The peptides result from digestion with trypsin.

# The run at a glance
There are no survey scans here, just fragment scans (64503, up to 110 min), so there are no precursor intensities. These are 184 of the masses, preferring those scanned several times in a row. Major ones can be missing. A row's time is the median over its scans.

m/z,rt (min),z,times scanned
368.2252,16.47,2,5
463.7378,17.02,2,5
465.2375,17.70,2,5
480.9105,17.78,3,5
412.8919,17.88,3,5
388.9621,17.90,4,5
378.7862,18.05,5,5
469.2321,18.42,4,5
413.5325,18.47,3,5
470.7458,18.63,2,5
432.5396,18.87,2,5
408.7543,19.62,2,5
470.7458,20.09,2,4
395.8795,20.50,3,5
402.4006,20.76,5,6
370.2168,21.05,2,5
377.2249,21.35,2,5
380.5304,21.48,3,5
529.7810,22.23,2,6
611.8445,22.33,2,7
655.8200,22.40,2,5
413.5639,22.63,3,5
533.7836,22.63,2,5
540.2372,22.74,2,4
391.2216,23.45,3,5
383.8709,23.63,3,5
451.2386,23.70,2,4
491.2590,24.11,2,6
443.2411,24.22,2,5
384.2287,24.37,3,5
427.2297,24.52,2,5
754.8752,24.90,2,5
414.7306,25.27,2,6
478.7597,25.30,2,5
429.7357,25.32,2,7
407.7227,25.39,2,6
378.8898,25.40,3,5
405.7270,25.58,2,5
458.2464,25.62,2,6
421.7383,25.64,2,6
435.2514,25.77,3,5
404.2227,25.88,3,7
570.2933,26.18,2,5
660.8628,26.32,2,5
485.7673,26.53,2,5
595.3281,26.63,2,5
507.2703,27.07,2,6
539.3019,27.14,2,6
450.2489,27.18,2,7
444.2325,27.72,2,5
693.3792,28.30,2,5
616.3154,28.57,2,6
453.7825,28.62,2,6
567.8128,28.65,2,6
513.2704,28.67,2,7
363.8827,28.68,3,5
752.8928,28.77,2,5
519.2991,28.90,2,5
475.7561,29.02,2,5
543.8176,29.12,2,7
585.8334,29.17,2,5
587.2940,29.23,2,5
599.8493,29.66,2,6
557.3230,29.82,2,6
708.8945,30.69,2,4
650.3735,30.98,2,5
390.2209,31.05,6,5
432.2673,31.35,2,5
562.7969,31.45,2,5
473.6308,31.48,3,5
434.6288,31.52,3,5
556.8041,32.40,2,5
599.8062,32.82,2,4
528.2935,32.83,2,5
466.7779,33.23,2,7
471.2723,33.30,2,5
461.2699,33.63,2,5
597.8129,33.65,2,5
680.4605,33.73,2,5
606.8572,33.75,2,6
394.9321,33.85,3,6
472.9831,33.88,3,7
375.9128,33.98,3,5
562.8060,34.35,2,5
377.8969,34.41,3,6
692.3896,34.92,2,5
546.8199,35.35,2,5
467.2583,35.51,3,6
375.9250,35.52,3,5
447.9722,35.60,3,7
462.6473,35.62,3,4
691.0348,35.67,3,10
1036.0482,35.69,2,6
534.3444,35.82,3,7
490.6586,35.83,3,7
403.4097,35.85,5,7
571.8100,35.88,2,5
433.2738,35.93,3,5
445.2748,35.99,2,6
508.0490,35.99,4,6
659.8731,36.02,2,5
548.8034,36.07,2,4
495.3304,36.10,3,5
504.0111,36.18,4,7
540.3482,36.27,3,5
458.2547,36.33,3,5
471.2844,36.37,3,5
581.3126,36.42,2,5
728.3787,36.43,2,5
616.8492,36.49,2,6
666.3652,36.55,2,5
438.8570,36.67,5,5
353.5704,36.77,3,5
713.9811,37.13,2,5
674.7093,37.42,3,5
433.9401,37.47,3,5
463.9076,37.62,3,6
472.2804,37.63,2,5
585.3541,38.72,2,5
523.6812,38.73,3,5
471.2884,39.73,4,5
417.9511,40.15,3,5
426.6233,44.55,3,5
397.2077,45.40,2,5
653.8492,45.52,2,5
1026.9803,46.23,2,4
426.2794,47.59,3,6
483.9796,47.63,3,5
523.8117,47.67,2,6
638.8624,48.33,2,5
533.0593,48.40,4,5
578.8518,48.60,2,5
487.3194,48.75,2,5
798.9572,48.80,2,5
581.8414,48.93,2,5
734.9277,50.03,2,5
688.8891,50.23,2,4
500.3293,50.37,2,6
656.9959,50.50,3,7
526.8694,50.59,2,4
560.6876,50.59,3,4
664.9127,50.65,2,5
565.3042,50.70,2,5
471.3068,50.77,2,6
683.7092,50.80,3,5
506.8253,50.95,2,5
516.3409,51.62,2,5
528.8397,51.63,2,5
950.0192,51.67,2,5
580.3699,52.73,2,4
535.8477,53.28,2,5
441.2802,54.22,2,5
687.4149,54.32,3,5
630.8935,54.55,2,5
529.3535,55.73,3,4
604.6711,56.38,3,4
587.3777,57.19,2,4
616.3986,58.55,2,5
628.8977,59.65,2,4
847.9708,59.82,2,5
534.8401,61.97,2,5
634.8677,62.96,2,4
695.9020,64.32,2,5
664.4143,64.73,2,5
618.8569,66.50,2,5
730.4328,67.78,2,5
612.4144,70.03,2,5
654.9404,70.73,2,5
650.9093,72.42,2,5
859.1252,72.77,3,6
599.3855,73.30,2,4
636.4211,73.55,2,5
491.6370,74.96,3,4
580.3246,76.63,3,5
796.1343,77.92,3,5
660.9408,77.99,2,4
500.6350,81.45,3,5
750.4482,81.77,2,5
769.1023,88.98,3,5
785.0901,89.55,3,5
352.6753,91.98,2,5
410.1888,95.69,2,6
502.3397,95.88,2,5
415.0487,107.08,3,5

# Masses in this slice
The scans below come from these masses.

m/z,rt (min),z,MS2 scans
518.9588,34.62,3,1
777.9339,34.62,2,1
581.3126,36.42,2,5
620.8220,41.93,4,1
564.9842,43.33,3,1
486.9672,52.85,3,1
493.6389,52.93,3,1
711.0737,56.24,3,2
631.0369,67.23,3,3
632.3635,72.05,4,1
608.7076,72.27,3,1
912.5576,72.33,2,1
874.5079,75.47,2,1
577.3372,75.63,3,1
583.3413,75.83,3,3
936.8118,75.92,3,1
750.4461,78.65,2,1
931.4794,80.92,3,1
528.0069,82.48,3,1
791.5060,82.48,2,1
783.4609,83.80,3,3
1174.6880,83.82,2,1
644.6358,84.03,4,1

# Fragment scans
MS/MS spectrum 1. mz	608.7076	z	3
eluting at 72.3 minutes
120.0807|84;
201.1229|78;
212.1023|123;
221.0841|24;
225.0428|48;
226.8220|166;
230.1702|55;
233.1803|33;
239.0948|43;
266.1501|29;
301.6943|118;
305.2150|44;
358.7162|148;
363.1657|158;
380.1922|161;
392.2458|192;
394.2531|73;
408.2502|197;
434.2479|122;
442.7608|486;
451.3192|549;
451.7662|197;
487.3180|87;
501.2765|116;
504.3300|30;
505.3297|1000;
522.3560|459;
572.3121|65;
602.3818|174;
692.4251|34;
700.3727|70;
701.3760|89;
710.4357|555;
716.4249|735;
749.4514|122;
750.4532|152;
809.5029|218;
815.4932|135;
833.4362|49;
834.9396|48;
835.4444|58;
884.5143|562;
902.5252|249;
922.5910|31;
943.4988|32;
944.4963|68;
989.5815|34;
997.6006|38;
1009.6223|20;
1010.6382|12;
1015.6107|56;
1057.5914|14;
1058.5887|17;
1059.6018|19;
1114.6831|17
Rank 1: (tmtpro)-SLPNVSIVTSAK(tmtpro) 99%
Peak identities: 201.12 -> int. SI | 212.10 -> int. PN | 305.22 -> cleaved tag | 392.25 -> b1 | 408.25 -> y9+++ | 451.32 -> y1 | 487.32 -> b2-H2O | 505.33 -> b2 | 522.36 -> y2 | 602.38 -> b3 | 692.43 -> y4-H2O | 710.44 -> y4 | 716.42 -> b4 | 809.50 -> y5 | 815.49 -> b5 | 884.51 -> b6-H2O | 902.53 -> b6 | 922.59 -> y6 | 997.60 -> b7-H2O | 1009.62 -> y7 | 1015.61 -> b7 | 1114.68 -> b8

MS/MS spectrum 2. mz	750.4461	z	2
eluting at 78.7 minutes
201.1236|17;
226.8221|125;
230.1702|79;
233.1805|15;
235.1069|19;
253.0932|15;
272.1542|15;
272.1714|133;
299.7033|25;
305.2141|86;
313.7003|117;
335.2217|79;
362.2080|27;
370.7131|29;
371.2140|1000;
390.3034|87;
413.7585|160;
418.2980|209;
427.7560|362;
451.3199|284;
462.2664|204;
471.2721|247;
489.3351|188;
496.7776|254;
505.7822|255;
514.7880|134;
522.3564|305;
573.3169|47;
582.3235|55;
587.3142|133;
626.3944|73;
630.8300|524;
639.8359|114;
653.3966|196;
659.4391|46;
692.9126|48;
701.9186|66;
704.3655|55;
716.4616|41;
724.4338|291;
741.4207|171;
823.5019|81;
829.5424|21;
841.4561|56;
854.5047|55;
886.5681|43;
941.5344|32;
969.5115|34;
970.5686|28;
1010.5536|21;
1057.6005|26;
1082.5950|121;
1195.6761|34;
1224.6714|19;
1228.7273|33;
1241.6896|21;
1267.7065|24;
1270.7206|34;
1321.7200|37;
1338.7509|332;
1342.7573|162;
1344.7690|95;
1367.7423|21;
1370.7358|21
Rank 1: (tmtpro)-ILQGLGLNDRP 90%
Peak identities: 272.17 -> y2 | 305.21 -> cleaved tag | 390.30 -> a1 | 418.30 -> b1 | 659.44 -> b3 | 692.91 -> b10++ | 716.46 -> b4 | 829.54 -> b5 | 841.46 -> y8 | 886.57 -> b6 | 969.51 -> y9 | 1082.60 -> y10 | 1228.73 -> b9
Another precursor seems to contribute: (tmtpro)-IAHDISSYSFVAMAK(tmtpro) (3+, m/z 750.08): 451.32 -> y1 | 489.34 -> b2 | 522.36 -> y2 | 626.39 -> b3 | 653.40 -> y3 | 724.43 -> y4 | 741.42 -> b4 | 823.50 -> y5 | 854.50 -> b5 | 941.53 -> b6 | 970.57 -> y6 | 1057.60 -> y7

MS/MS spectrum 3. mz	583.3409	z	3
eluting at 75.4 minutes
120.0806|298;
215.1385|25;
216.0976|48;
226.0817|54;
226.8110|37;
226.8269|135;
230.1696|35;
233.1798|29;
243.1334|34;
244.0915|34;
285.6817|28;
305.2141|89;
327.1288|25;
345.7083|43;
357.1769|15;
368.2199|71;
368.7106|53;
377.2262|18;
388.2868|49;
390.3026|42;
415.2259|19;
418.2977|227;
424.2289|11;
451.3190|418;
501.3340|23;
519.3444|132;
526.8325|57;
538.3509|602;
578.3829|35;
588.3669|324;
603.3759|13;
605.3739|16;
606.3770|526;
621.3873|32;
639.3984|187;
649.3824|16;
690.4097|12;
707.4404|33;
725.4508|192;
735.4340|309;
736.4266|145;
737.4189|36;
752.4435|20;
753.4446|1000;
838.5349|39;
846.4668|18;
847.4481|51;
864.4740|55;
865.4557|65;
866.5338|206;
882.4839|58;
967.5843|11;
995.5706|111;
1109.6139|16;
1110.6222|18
Rank 1: (tmtpro)-ITSFIENTSK(tmtpro) 99%
Peak identities: 120.08 -> imm F | 215.14 -> int. IE-CO | 216.10 -> int. NT | 226.08 -> int. EN-H2O | 243.13 -> int. IE | 244.09 -> int. EN | 305.21 -> cleaved tag | 357.18 -> int. IEN | 368.22 -> y4-H2O++ | 368.71 -> y4-NH3++ | 377.23 -> y4++ | 390.30 -> a1 | 418.30 -> b1 | 451.32 -> y1 | 501.33 -> b2-H2O | 519.34 -> b2 | 538.35 -> y2 | 578.38 -> a3 | 588.37 -> b3-H2O | 606.38 -> b3 | 621.39 -> y3-H2O | 639.40 -> y3 | 725.45 -> a4 | 735.43 -> b4-H2O | 753.44 -> b4 | 838.53 -> a5 | 864.47 -> y5-H2O | 865.46 -> y5-NH3 | 866.53 -> b5 | 882.48 -> y5 | 995.57 -> b6 | 1109.61 -> b7 | 1110.62 -> b7 isotope

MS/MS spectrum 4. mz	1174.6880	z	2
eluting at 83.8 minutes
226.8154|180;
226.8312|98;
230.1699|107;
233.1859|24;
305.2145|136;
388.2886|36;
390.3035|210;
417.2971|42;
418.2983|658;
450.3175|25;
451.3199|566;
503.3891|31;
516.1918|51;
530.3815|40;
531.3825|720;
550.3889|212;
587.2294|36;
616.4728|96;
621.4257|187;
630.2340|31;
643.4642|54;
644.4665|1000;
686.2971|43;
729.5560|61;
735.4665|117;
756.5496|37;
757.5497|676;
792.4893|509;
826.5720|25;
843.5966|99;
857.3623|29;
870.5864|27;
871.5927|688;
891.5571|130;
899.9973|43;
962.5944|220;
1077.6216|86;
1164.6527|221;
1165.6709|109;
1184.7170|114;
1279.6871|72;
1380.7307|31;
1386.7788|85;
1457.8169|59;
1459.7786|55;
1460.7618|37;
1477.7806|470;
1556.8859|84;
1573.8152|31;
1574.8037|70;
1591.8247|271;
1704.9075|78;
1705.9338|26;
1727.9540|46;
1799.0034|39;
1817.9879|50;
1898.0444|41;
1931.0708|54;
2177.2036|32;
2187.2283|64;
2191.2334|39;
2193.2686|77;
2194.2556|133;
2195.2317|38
Rank 1: (tmtpro)-ILLINPTDSDAVGNAVK(tmtpro) 99%
Peak identities: 305.21 -> cleaved tag | 390.30 -> a1 | 418.30 -> b1 | 451.32 -> y1 | 503.39 -> a2 | 516.19 -> int. PTDSD | 531.38 -> b2 | 550.39 -> y2 | 587.23 -> int. PTDSDA | 616.47 -> a3 | 621.43 -> y3 | 644.47 -> b3 | 729.56 -> a4 | 735.47 -> y4 | 757.55 -> b4 | 792.49 -> y5 | 843.60 -> a5 | 871.59 -> b5 | 891.56 -> y6 | 962.59 -> y7 | 1077.62 -> y8 | 1164.65 -> y9 | 1165.67 -> prec-H2O++ | 1184.72 -> b8 | 1279.69 -> y10 | 1380.73 -> y11 | 1386.78 -> b10 | 1457.82 -> b11 | 1459.78 -> y12-H2O | 1460.76 -> y12-NH3 | 1477.78 -> y12 | 1556.89 -> b12 | 1573.82 -> y13-H2O | 1574.80 -> y13-NH3 | 1591.82 -> y13 | 1704.91 -> y14 | 1727.95 -> b14 | 1817.99 -> y15 | 1898.04 -> b16 | 1931.07 -> y16

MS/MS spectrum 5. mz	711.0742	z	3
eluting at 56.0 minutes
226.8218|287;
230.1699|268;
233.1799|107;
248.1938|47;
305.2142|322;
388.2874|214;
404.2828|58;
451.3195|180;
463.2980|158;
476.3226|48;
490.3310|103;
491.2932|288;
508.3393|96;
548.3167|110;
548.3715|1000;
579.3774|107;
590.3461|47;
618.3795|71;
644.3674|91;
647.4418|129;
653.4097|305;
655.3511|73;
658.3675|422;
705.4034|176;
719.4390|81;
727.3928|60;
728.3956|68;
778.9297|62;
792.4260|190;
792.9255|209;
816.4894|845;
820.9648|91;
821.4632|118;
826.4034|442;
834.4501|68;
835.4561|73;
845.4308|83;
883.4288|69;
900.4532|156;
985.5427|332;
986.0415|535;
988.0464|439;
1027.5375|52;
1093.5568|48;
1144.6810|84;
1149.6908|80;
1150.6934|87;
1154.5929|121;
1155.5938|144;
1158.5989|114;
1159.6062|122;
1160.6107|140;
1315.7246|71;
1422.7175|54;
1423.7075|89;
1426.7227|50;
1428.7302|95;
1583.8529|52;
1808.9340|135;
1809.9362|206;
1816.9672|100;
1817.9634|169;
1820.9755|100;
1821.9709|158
Rank 1: (tmtpro)-WGYDGK(tmtpro)PGNPK(tmtpro) 99%
Peak identities: 305.21 -> cleaved tag | 451.32 -> y1 | 463.30 -> a1 | 490.33 -> int. GK(tmtpro) | 491.29 -> b1 | 548.32 -> b2 | 548.37 -> y2 | 653.41 -> y7++ | 658.37 -> b6++ | 705.40 -> prec-NH3+++ | 719.44 -> y4 | 792.43 -> b9++ | 792.93 -> b9++ isotope | 816.49 -> y5 | 820.96 -> y10++ | 821.46 -> y10++ isotope | 826.40 -> b4 | 883.43 -> b5 | 1315.72 -> b6 | 1583.85 -> b9

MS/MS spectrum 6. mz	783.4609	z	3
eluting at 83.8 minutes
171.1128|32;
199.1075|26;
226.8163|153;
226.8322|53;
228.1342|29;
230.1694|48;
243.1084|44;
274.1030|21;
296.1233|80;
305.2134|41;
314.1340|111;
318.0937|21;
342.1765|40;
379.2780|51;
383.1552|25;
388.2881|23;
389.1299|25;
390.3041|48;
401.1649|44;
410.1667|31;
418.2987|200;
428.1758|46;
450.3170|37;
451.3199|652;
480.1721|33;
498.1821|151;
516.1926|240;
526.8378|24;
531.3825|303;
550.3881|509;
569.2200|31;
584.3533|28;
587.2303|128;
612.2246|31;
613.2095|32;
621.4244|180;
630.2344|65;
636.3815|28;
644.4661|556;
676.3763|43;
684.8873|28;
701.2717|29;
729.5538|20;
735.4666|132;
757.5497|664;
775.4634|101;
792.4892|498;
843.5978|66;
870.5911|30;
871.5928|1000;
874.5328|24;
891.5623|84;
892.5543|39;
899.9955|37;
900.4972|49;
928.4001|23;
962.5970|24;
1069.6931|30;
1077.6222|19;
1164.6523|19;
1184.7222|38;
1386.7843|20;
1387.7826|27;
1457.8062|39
Same neutral mass as scan 4, in a different charge state and at about the same time. The peaks in common include scan 4's y2, y3, y4, y5, y6, y7, y8 and y9.
Rank 1: (tmtpro)-ILLINPTDSDAVGNAVK(tmtpro) 99%
Peak identities: 171.11 -> int. AV | 199.11 -> int. PT | 228.13 -> int. IN | 243.11 -> int. GNA | 274.10 -> int. SDA | 296.12 -> int. PTD-H2O | 305.21 -> cleaved tag | 314.13 -> int. PTD | 318.09 -> int. DSD | 342.18 -> int. AVGN | 389.13 -> int. DSDA | 390.30 -> a1 | 401.16 -> int. PTDS | 418.30 -> b1 | 428.18 -> int. NPTD | 451.32 -> y1 | 516.19 -> int. PTDSD | 531.38 -> b2 | 550.39 -> y2 | 587.23 -> int. PTDSDA | 621.42 -> y3 | 644.47 -> b3 | 729.55 -> a4 | 735.47 -> y4 | 757.55 -> b4 | 775.46 -> y5-NH3 | 792.49 -> y5 | 843.60 -> a5 | 871.59 -> b5 | 874.53 -> y6-NH3 | 891.56 -> y6 | 900.50 -> y15-H2O++ | 962.60 -> y7 | 1069.69 -> b7 | 1077.62 -> y8 | 1164.65 -> y9 | 1184.72 -> b8 | 1386.78 -> b10 | 1387.78 -> b10 isotope | 1457.81 -> b11

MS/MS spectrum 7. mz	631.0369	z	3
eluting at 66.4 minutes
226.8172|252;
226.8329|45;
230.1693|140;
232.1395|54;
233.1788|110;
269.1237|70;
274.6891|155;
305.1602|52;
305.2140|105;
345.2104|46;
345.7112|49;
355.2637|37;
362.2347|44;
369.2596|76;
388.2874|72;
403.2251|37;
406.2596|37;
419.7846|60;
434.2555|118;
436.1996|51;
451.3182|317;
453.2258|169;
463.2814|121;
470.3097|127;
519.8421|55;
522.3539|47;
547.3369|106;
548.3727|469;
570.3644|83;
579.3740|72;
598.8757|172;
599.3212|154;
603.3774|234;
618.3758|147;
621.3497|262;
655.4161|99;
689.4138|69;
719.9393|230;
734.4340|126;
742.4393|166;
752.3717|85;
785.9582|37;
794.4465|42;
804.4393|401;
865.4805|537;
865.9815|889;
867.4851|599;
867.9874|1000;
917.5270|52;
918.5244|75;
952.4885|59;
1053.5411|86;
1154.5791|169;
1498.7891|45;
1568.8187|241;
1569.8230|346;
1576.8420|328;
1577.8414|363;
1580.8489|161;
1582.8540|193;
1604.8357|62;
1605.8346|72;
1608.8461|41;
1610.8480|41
Rank 1: (tmtpro)-K(tmtpro)TTVTGIEMFR 90%
Peak identities: 305.16 -> y2-NH3 | 305.21 -> cleaved tag | 369.26 -> b1++ | 419.78 -> b2++ | 436.20 -> y3-NH3 | 453.23 -> y3 | 470.31 -> b3++ | 519.84 -> b4++ | 570.36 -> b5++ | 598.88 -> b6++ | 655.42 -> b7++ | 719.94 -> b8++ | 752.37 -> y6 | 952.49 -> y8 | 1053.54 -> y9 | 1154.58 -> y10

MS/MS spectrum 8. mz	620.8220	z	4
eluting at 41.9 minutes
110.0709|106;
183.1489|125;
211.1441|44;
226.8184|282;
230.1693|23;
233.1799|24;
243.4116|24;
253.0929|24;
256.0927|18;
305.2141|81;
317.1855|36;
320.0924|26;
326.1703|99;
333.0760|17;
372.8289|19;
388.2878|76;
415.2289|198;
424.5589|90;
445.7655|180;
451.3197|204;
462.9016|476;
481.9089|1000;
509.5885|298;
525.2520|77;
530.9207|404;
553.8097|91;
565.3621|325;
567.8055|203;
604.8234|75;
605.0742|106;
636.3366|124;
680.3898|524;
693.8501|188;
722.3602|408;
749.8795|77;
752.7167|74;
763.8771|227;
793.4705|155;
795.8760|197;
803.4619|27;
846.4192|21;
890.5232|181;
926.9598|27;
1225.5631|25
Rank 1: (tmtpro)-GDRTEIGTHDGM(ox)PLDNK(tmtpro) 99%
Peak identities: 110.07 -> imm H | 183.15 -> int. PL-CO | 211.14 -> int. PL | 253.09 -> int. HD | 305.21 -> cleaved tag | 317.19 -> b3++ | 320.09 -> int. DGM(ox) | 326.17 -> int. PLD | 424.56 -> b9+++ | 445.77 -> y5++ | 451.32 -> y1 | 462.90 -> b10+++ | 481.91 -> b11+++ | 530.92 -> b12+++ | 565.36 -> y2 | 567.81 -> b8++ | 604.82 -> prec-CH4SO++++ | 605.07 -> prec-CH4SO++++ isotope | 636.34 -> b9++ | 680.39 -> y3 | 693.85 -> b10++ | 722.36 -> b11++ | 793.47 -> y4 | 795.88 -> b12++ | 846.42 -> b5-NH3 | 890.52 -> y5

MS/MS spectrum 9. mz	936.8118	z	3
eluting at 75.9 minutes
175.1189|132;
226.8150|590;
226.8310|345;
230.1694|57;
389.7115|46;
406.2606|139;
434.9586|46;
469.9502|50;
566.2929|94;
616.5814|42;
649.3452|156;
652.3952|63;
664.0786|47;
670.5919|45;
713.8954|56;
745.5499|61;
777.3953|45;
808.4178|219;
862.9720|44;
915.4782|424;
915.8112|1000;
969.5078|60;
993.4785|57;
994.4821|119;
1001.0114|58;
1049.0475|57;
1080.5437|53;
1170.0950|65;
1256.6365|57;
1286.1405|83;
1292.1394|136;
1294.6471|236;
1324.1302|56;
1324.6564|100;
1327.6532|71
Rank 1: (tmtpro)-TAGDGASEEM(ox)LK(tmtpro)ADIEYLDR 90%
Peak identities: 175.12 -> y1 | 406.26 -> b1 | 566.29 -> y4 | 649.35 -> b4 | 713.90 -> y9++ | 808.42 -> y6 | 915.48 -> prec-CH4SO+++ | 915.81 -> prec-CH4SO+++ isotope | 993.48 -> b8 | 994.48 -> y8 | 1001.01 -> b14++ | 1080.54 -> y16++

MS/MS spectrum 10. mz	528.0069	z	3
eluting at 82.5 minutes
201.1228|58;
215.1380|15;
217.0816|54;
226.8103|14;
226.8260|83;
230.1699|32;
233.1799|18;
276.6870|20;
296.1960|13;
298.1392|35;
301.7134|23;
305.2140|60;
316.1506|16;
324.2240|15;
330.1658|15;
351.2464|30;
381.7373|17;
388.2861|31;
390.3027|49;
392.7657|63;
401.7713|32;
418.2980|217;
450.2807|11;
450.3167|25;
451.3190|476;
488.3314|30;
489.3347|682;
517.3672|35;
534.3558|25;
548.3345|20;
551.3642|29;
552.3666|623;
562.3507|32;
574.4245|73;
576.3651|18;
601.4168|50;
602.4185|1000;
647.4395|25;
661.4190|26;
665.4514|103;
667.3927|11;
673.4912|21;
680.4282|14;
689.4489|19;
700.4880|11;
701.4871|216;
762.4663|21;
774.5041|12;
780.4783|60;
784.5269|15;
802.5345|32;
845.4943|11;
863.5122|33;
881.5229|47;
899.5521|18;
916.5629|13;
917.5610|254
Rank 1: (tmtpro)-IAIVTDLTK(tmtpro) 99%
Peak identities: 201.12 -> int. VT | 215.14 -> int. LT | 217.08 -> int. TD | 276.69 -> y2++ | 298.14 -> int. VTD-H2O | 305.21 -> cleaved tag | 316.15 -> int. VTD | 324.22 -> y3-H2O++ | 330.17 -> int. TDL | 381.74 -> y4-H2O++ | 390.30 -> a1 | 418.30 -> b1 | 451.32 -> y1 | 489.33 -> b2 | 534.36 -> y2-H2O | 552.37 -> y2 | 574.42 -> a3 | 602.42 -> b3 | 647.44 -> y3-H2O | 665.45 -> y3 | 673.49 -> a4 | 701.49 -> b4 | 762.47 -> y4-H2O | 780.48 -> y4 | 784.53 -> b5-H2O | 802.53 -> b5 | 863.51 -> y5-H2O | 881.52 -> y5 | 899.55 -> b6-H2O | 917.56 -> b6

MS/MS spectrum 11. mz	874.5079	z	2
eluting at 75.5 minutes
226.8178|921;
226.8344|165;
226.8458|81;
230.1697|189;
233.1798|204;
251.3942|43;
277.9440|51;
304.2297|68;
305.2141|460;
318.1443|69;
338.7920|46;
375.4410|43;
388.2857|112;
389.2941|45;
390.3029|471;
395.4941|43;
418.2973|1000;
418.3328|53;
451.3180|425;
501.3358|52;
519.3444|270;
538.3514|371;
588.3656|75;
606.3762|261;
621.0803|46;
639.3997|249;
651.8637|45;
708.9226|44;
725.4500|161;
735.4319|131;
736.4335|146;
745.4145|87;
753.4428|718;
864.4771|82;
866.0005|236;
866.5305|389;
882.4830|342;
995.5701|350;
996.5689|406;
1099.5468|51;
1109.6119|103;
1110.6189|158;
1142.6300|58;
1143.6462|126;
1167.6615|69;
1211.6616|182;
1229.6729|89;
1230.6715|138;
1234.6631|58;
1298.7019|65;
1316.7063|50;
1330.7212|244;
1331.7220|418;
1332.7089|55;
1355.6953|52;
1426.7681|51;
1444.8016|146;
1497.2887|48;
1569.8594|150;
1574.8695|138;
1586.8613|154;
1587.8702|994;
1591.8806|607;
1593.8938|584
Same neutral mass as scan 3, in a different charge state and at about the same time. The peaks in common include scan 3's b4, b5, b6, b7, y1, y2, y3 and y5.
Rank 1: (tmtpro)-ITSFIENTSK(tmtpro) 99%
Peak identities: 305.21 -> cleaved tag | 390.30 -> a1 | 418.30 -> b1 | 451.32 -> y1 | 501.34 -> b2-H2O | 519.34 -> b2 | 538.35 -> y2 | 588.37 -> b3-H2O | 606.38 -> b3 | 639.40 -> y3 | 725.45 -> a4 | 735.43 -> b4-H2O | 753.44 -> b4 | 864.48 -> y5-H2O | 866.00 -> prec-NH3++ | 866.53 -> b5 | 882.48 -> y5 | 995.57 -> b6 | 996.57 -> b6 isotope | 1109.61 -> b7 | 1142.63 -> y7 | 1211.66 -> y8-H2O | 1229.67 -> y8 | 1330.72 -> y9

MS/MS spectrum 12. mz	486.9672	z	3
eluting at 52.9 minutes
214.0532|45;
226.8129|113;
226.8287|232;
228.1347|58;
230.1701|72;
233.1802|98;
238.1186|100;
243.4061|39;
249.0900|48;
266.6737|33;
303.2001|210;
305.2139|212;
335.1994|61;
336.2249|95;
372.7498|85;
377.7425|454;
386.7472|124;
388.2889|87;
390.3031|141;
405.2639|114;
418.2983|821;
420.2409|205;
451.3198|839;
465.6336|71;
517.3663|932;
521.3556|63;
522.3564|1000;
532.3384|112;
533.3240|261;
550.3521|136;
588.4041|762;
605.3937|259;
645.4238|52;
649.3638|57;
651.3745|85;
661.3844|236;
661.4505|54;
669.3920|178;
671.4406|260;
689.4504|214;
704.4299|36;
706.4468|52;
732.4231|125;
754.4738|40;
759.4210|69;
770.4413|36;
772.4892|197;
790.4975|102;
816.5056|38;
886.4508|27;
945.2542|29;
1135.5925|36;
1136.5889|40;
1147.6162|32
Rank 1: (tmtpro)-LVATTM(ox)AK(tmtpro) 99%
Peak identities: 249.09 -> int. TM(ox) | 303.20 -> y3-CH4SO++ | 305.21 -> cleaved tag | 335.20 -> y3++ | 390.30 -> a1 | 418.30 -> b1 | 451.32 -> y1 | 465.63 -> prec-CH4SO+++ | 517.37 -> b2 | 522.36 -> y2 | 588.40 -> b3 | 605.39 -> y3-CH4SO | 669.39 -> y3 | 671.44 -> b4-H2O | 689.45 -> b4 | 770.44 -> y4 | 772.49 -> b5-H2O | 790.50 -> b5

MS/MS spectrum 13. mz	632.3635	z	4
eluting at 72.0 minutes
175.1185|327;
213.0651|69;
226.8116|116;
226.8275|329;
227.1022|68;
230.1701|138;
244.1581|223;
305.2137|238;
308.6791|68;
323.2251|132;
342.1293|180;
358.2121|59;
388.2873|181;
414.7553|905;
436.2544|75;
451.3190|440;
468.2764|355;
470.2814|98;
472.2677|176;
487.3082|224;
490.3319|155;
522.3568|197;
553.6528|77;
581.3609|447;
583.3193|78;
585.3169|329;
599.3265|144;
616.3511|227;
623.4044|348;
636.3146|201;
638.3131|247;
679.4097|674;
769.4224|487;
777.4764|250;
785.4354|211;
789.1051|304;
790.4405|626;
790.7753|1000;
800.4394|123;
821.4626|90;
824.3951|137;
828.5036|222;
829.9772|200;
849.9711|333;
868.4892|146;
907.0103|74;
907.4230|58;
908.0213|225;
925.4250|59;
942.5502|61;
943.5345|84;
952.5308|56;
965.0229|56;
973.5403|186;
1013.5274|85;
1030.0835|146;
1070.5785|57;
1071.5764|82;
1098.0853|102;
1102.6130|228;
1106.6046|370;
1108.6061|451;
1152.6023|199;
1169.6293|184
Rank 1: (tmtpro)-YLMGVGK(tmtpro)PEDLVEGVRR 99%
Peak identities: 175.12 -> y1 | 227.10 -> int. PE | 244.16 -> y4++ | 305.21 -> cleaved tag | 308.68 -> y5++ | 342.13 -> int. PED | 358.21 -> y6++ | 414.76 -> y7++ | 468.28 -> b1 | 470.28 -> y4-NH3 | 472.27 -> y8++ | 487.31 -> y4 | 490.33 -> int. GK(tmtpro) | 553.65 -> y12+++ | 581.36 -> b2 | 585.32 -> y10++ | 599.33 -> y5-NH3 | 616.35 -> y5 | 679.41 -> b7++ | 769.42 -> b4 | 821.46 -> y12-NH3++ | 828.50 -> y7 | 829.98 -> y12++ | 849.97 -> b10++ | 868.49 -> b5 | 908.02 -> y14++ | 943.53 -> y8 | 965.02 -> y15-NH3++ | 973.54 -> y15++ | 1030.08 -> y16++ | 1152.60 -> y10-NH3 | 1169.63 -> y10

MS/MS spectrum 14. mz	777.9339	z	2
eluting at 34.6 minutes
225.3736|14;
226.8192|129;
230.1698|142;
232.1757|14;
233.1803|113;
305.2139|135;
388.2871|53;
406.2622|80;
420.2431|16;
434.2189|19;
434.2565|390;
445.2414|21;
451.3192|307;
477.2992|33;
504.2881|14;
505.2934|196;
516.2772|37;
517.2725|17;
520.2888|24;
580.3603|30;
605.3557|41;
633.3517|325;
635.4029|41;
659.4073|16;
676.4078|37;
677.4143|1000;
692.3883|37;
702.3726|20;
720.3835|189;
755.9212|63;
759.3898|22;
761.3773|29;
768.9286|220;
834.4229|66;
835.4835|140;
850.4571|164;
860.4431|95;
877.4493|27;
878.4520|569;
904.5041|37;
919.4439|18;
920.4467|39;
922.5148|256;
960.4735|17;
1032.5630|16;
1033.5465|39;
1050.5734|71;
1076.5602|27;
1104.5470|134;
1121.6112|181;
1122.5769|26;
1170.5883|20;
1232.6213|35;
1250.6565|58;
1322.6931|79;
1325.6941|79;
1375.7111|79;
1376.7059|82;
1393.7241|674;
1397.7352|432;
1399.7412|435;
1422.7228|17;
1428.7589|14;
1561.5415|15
Rank 1: (tmtpro)-EAQSGTPEK(tmtpro) 99%
Peak identities: 305.21 -> cleaved tag | 406.26 -> a1 | 434.26 -> b1 | 451.32 -> y1 | 477.30 -> a2 | 505.29 -> b2 | 517.27 -> y7-NH3++ | 580.36 -> y2 | 605.36 -> a3 | 633.35 -> b3 | 659.41 -> y3-H2O | 677.41 -> y3 | 692.39 -> a4 | 702.37 -> b4-H2O | 720.38 -> b4 | 759.39 -> b5-H2O | 768.93 -> prec-H2O++ | 835.48 -> y5 | 850.46 -> a6 | 860.44 -> b6-H2O | 878.45 -> b6 | 904.50 -> y6-H2O | 922.51 -> y6 | 1032.56 -> y7-H2O | 1033.55 -> y7-NH3 | 1050.57 -> y7 | 1104.55 -> b8 | 1121.61 -> y8

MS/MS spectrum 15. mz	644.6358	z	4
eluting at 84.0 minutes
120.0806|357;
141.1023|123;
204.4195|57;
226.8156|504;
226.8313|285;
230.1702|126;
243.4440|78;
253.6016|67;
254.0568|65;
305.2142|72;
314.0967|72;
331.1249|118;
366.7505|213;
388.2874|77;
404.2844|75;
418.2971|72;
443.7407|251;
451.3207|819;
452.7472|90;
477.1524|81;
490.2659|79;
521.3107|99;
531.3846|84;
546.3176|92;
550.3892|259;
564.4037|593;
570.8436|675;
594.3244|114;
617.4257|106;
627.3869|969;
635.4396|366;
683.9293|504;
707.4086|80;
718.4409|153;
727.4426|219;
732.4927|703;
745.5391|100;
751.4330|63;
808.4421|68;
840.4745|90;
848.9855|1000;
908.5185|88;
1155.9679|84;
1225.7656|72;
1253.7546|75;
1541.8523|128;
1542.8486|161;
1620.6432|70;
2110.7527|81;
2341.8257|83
Rank 1: (tmtpro)-GARPQNLVLLSQDFPALK(tmtpro) 99%
Peak identities: 120.08 -> imm F | 305.21 -> cleaved tag | 331.12 -> int. SQD | 366.75 -> y4++ | 451.32 -> y1 | 521.31 -> b7++ | 564.40 -> y2 | 570.84 -> b8++ | 617.43 -> y3-H2O | 627.39 -> b9++ | 635.44 -> y3 | 683.93 -> b10++ | 727.44 -> b11++ | 732.49 -> y4 | 840.47 -> b13-NH3++ | 848.99 -> b13++ | 1225.77 -> a9 | 1253.75 -> b9

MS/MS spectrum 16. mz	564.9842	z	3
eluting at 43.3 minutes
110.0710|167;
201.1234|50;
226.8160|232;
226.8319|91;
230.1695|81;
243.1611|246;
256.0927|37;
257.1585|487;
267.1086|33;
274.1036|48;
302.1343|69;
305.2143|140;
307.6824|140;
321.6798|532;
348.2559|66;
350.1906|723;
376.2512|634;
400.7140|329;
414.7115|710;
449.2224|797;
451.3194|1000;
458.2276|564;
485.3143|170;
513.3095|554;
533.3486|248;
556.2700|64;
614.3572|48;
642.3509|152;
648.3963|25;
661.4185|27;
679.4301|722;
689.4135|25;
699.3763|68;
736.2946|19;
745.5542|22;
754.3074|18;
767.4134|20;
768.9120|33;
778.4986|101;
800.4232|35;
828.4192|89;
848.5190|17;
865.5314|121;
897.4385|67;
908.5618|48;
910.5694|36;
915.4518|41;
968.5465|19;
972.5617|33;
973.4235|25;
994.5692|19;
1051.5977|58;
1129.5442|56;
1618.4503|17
Rank 1: (tmtpro)-AHEGESVDIK(tmtpro) 99%
Peak identities: 110.07 -> imm H | 256.09 -> int. GES-H2O | 257.16 -> b2++ | 267.11 -> int. HE | 274.10 -> int. GES | 302.13 -> int. SVD | 305.21 -> cleaved tag | 321.68 -> b3++ | 348.26 -> a1 | 350.19 -> b4++ | 376.25 -> b1 | 414.71 -> b5++ | 449.22 -> b6-H2O++ | 451.32 -> y1 | 458.23 -> b6++ | 485.31 -> a2 | 513.31 -> b2 | 556.27 -> b8-H2O++ | 614.36 -> a3 | 642.35 -> b3 | 661.42 -> y3-H2O | 679.43 -> y3 | 699.38 -> b4 | 778.50 -> y4 | 800.42 -> a5 | 828.42 -> b5 | 865.53 -> y5 | 897.44 -> b6-H2O | 915.45 -> b6 | 994.57 -> y6 | 1051.60 -> y7 | 1129.54 -> b8

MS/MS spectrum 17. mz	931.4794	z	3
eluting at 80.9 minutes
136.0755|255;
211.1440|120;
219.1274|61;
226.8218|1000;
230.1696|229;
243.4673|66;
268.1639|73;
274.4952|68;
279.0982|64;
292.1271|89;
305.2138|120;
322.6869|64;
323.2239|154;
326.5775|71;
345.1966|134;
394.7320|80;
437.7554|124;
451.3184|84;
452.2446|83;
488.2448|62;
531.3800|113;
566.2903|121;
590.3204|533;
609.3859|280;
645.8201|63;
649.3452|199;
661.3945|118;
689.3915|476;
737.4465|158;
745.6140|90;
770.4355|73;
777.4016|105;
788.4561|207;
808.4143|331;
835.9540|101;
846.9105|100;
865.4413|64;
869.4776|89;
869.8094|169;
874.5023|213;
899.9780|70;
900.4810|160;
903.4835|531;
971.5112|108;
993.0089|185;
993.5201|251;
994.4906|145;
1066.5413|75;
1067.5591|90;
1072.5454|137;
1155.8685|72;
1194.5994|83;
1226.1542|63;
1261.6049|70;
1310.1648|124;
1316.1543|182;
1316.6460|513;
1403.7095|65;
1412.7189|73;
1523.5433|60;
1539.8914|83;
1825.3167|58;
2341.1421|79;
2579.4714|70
Relative to scan 9, this peptide measures about 16.00 Da lighter. Shared peaks include scan 9's b4, y4, y6 and y8. Moved by the same mass, divided by the ion's charge: scan 9's b14++ to 993.01, y16++ to 1072.55.
Rank 1: (tmtpro)-TAGDGASEEMLK(tmtpro)ADIEYLDR 90%
Peak identities: 136.08 -> imm Y | 305.21 -> cleaved tag | 566.29 -> y4 | 649.35 -> b4 | 770.44 -> y10++ | 777.40 -> b6 | 808.41 -> y6 | 835.95 -> y11++ | 899.98 -> b12++ | 900.48 -> y12++ | 993.01 -> b14++ | 994.49 -> y8 | 1072.55 -> y16++ | 1539.89 -> y10

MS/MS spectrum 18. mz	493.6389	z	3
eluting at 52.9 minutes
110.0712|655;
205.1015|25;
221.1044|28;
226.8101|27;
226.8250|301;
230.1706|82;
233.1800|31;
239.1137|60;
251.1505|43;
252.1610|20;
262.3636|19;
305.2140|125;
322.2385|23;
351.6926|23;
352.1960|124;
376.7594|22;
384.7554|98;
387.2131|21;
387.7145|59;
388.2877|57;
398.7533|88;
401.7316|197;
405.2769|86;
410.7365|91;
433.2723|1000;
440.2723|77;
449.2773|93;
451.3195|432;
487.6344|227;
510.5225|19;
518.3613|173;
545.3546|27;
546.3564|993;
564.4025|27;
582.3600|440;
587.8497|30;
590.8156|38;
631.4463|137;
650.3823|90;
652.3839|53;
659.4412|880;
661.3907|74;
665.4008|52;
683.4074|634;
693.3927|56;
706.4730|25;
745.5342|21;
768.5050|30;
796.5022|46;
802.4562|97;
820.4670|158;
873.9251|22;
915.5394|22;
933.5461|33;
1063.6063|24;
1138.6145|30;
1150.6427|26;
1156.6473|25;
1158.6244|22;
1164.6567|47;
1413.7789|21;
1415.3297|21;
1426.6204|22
Rank 1: (tmtpro)-QILHTMK(tmtpro) 99%
Peak identities: 110.07 -> imm H | 221.10 -> int. HT-H2O | 239.11 -> int. HT | 251.15 -> int. LH | 305.21 -> cleaved tag | 352.20 -> int. LHT | 398.75 -> b4++ | 401.73 -> y4-H2O++ | 405.28 -> a1 | 410.74 -> y4++ | 433.27 -> b1 | 440.27 -> b5-H2O++ | 449.28 -> b5++ | 451.32 -> y1 | 487.63 -> prec-H2O+++ | 518.36 -> a2 | 546.36 -> b2 | 582.36 -> y2 | 631.45 -> a3 | 659.44 -> b3 | 665.40 -> y3-H2O | 683.41 -> y3 | 768.51 -> a4 | 796.50 -> b4 | 802.46 -> y4-H2O | 820.47 -> y4 | 915.54 -> y5-H2O | 933.55 -> y5

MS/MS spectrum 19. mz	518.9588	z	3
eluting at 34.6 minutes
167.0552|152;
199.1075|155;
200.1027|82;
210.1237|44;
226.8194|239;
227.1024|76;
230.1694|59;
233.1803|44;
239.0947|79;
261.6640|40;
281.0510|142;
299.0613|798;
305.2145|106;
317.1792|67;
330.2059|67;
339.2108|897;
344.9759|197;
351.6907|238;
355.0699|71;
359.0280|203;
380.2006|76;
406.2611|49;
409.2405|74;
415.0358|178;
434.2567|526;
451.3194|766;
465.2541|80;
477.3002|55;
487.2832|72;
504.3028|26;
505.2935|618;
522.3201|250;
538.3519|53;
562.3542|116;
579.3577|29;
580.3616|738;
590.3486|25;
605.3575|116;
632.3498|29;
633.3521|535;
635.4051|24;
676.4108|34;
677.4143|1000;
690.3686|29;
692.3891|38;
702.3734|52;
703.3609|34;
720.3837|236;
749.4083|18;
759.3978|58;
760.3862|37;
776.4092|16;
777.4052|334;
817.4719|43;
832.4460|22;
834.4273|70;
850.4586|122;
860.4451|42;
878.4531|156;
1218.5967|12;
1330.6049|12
Same neutral mass as scan 14, in a different charge state and at about the same time. The peaks in common include scan 14's b1, b2, b3, b4, b6, y1, y2 and y3.
Rank 1: (tmtpro)-EAQSGTPEK(tmtpro) 99%
Peak identities: 199.11 -> int. TP | 200.10 -> int. AQ | 227.10 -> int. PE | 305.21 -> cleaved tag | 330.21 -> y3-H2O++ | 339.21 -> y3++ | 406.26 -> a1 | 409.24 -> y5-H2O++ | 434.26 -> b1 | 451.32 -> y1 | 477.30 -> a2 | 487.28 -> b2-H2O | 505.29 -> b2 | 562.35 -> y2-H2O | 580.36 -> y2 | 605.36 -> a3 | 633.35 -> b3 | 677.41 -> y3 | 692.39 -> a4 | 702.37 -> b4-H2O | 703.36 -> b4-NH3 | 720.38 -> b4 | 749.41 -> a5 | 759.40 -> b5-H2O | 760.39 -> b5-NH3 | 777.41 -> b5 | 817.47 -> y5-H2O | 850.46 -> a6 | 860.45 -> b6-H2O | 878.45 -> b6

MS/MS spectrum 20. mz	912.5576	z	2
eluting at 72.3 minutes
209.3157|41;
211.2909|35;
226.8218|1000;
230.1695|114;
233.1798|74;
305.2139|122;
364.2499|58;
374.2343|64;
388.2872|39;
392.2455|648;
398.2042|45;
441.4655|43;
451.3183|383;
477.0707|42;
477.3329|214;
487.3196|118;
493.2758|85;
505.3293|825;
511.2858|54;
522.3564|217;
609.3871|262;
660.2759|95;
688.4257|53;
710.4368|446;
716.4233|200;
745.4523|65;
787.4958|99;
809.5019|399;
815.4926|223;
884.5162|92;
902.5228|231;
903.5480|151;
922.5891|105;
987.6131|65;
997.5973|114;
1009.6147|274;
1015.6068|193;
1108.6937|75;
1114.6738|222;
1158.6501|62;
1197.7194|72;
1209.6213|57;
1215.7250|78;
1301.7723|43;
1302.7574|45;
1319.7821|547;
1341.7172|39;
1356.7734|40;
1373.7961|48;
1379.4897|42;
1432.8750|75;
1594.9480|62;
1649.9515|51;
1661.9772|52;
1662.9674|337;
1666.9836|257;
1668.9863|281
Same neutral mass as scan 1, at another charge and at about the same time. The peaks in common include scan 1's b7, b8, y1, y2, y4, y5, y6 and y7.
Rank 1: (tmtpro)-SLPNVSIVTSAK(tmtpro) 99%
Peak identities: 305.21 -> cleaved tag | 364.25 -> a1 | 392.25 -> b1 | 398.20 -> int. PNVS | 451.32 -> y1 | 477.33 -> a2 | 487.32 -> b2-H2O | 505.33 -> b2 | 511.29 -> int. PNVSI | 522.36 -> y2 | 609.39 -> y3 | 688.43 -> a4 | 710.44 -> y4 | 716.42 -> b4 | 787.50 -> a5 | 809.50 -> y5 | 815.49 -> b5 | 884.52 -> b6-H2O | 902.52 -> b6 | 903.55 -> prec-H2O++ | 922.59 -> y6 | 987.61 -> a7 | 997.60 -> b7-H2O | 1009.61 -> y7 | 1015.61 -> b7 | 1108.69 -> y8 | 1114.67 -> b8 | 1197.72 -> b9-H2O | 1215.73 -> b9 | 1301.77 -> y10-H2O | 1302.76 -> b10 | 1319.78 -> y10 | 1356.77 -> b11-NH3 | 1373.80 -> b11 | 1432.88 -> y11

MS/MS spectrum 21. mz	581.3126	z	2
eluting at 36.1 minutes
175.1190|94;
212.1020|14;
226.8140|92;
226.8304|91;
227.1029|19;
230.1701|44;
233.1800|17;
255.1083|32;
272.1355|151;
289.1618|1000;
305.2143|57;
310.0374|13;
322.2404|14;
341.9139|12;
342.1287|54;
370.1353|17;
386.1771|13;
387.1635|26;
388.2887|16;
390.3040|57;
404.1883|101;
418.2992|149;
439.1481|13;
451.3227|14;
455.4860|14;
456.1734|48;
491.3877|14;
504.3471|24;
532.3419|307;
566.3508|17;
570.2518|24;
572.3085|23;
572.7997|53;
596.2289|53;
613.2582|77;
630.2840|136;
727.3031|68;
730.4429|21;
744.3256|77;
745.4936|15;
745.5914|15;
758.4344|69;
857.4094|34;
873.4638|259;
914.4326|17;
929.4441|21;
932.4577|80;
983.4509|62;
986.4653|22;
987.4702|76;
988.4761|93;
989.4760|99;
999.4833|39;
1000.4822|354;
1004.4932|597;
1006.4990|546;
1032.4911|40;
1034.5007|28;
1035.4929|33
Rank 1: (tmtpro)-LNPEDNR 95%
Peak identities: 175.12 -> y1 | 212.10 -> int. NP | 227.10 -> int. PE | 272.14 -> y2-NH3 | 289.16 -> y2 | 305.21 -> cleaved tag | 342.13 -> int. PED | 386.18 -> y3-H2O | 387.16 -> y3-NH3 | 390.30 -> a1 | 404.19 -> y3 | 418.30 -> b1 | 456.17 -> int. NPED | 504.35 -> a2 | 532.34 -> b2 | 572.31 -> prec-H2O++ | 572.80 -> prec-NH3++ | 613.26 -> y5-NH3 | 630.28 -> y5 | 727.30 -> y6-NH3 | 730.44 -> a4 | 744.33 -> y6 | 758.43 -> b4 | 873.46 -> b5

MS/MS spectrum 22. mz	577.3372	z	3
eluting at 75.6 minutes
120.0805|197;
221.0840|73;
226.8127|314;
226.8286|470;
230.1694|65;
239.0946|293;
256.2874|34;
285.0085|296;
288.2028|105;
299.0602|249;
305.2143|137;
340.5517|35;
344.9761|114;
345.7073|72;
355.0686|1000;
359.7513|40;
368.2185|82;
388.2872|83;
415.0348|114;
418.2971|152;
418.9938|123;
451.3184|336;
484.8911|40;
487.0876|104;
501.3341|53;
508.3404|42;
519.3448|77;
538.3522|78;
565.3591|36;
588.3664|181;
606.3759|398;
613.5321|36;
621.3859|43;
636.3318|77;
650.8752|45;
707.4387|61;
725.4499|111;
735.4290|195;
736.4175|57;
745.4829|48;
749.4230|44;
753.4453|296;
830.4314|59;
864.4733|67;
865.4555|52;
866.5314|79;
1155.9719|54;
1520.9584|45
Compared with scan 3, the neutral mass is about 18.01 Da lighter. The peaks in common include that scan's b1, b2, b3, b4, b5, y1 and y2. Moved by the same mass, divided by the ion's charge: that scan's y3 to 621.39, y4++ to 368.22, y5 to 864.47.
Rank 1: (tmtpro)-ITSFIENT(-h2o)SK(tmtpro) 85% or another sequence or form 15%
Peak identities: 120.08 -> imm F | 305.21 -> cleaved tag | 368.22 -> y4++ | 418.30 -> b1 | 451.32 -> y1 | 501.33 -> b2-H2O | 519.34 -> b2 | 538.35 -> y2 | 588.37 -> b3-H2O | 606.38 -> b3 | 621.39 -> y3 | 725.45 -> a4 | 735.43 -> y4 | 753.45 -> b4 | 864.47 -> y5 | 866.53 -> b5

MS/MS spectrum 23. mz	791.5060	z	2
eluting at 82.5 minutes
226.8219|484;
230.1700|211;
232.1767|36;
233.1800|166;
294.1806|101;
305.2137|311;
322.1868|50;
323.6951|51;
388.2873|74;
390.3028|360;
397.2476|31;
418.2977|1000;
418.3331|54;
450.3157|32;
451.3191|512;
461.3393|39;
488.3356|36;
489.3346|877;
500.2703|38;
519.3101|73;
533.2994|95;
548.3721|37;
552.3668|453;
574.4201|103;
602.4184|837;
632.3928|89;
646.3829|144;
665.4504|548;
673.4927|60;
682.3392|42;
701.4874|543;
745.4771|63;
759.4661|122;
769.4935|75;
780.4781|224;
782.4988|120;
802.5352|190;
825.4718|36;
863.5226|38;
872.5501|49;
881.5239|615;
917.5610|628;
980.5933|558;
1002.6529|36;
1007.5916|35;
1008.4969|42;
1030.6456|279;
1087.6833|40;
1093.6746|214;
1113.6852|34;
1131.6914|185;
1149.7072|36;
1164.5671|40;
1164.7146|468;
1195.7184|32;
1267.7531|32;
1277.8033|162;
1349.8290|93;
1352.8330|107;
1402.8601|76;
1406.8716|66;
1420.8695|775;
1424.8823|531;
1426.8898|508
The same neutral mass as scan 10, in a different charge state and at about the same time. The peaks in common include that scan's b4, b5, b6, y1, y2, y3, y4 and y5.
Rank 1: (tmtpro)-IAIVTDLTK(tmtpro) 99%
Peak identities: 305.21 -> cleaved tag | 390.30 -> a1 | 418.30 -> b1 | 451.32 -> y1 | 461.34 -> a2 | 489.33 -> b2 | 552.37 -> y2 | 574.42 -> a3 | 602.42 -> b3 | 665.45 -> y3 | 673.49 -> a4 | 701.49 -> b4 | 780.48 -> y4 | 782.50 -> prec-H2O++ | 802.54 -> b5 | 863.52 -> y5-H2O | 881.52 -> y5 | 917.56 -> b6 | 980.59 -> y6 | 1002.65 -> a7 | 1030.65 -> b7 | 1093.67 -> y7 | 1113.69 -> b8-H2O | 1131.69 -> b8 | 1164.71 -> y8

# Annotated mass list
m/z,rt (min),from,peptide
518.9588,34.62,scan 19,(tmtpro)-EAQSGTPEK(tmtpro)
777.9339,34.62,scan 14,(tmtpro)-EAQSGTPEK(tmtpro)
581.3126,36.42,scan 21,(tmtpro)-LNPEDNR
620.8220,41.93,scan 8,(tmtpro)-GDRTEIGTHDGM(ox)PLDNK(tmtpro)
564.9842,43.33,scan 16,(tmtpro)-AHEGESVDIK(tmtpro)
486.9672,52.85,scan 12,(tmtpro)-LVATTM(ox)AK(tmtpro)
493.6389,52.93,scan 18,(tmtpro)-QILHTMK(tmtpro)
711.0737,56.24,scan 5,(tmtpro)-WGYDGK(tmtpro)PGNPK(tmtpro)
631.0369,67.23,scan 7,(tmtpro)-K(tmtpro)TTVTGIEMFR
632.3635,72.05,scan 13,(tmtpro)-YLMGVGK(tmtpro)PEDLVEGVRR
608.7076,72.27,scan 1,(tmtpro)-SLPNVSIVTSAK(tmtpro)
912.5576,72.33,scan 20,(tmtpro)-SLPNVSIVTSAK(tmtpro)
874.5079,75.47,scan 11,(tmtpro)-ITSFIENTSK(tmtpro)
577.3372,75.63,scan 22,(tmtpro)-ITSFIENT(-h2o)SK(tmtpro)
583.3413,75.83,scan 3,(tmtpro)-ITSFIENTSK(tmtpro)
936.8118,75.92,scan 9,(tmtpro)-TAGDGASEEM(ox)LK(tmtpro)ADIEYLDR
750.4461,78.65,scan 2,(tmtpro)-ILQGLGLNDRP
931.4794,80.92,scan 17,(tmtpro)-TAGDGASEEMLK(tmtpro)ADIEYLDR
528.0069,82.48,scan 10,(tmtpro)-IAIVTDLTK(tmtpro)
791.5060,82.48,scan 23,(tmtpro)-IAIVTDLTK(tmtpro)
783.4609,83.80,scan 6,(tmtpro)-ILLINPTDSDAVGNAVK(tmtpro)
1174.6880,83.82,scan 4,(tmtpro)-ILLINPTDSDAVGNAVK(tmtpro)
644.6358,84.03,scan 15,(tmtpro)-GARPQNLVLLSQDFPALK(tmtpro)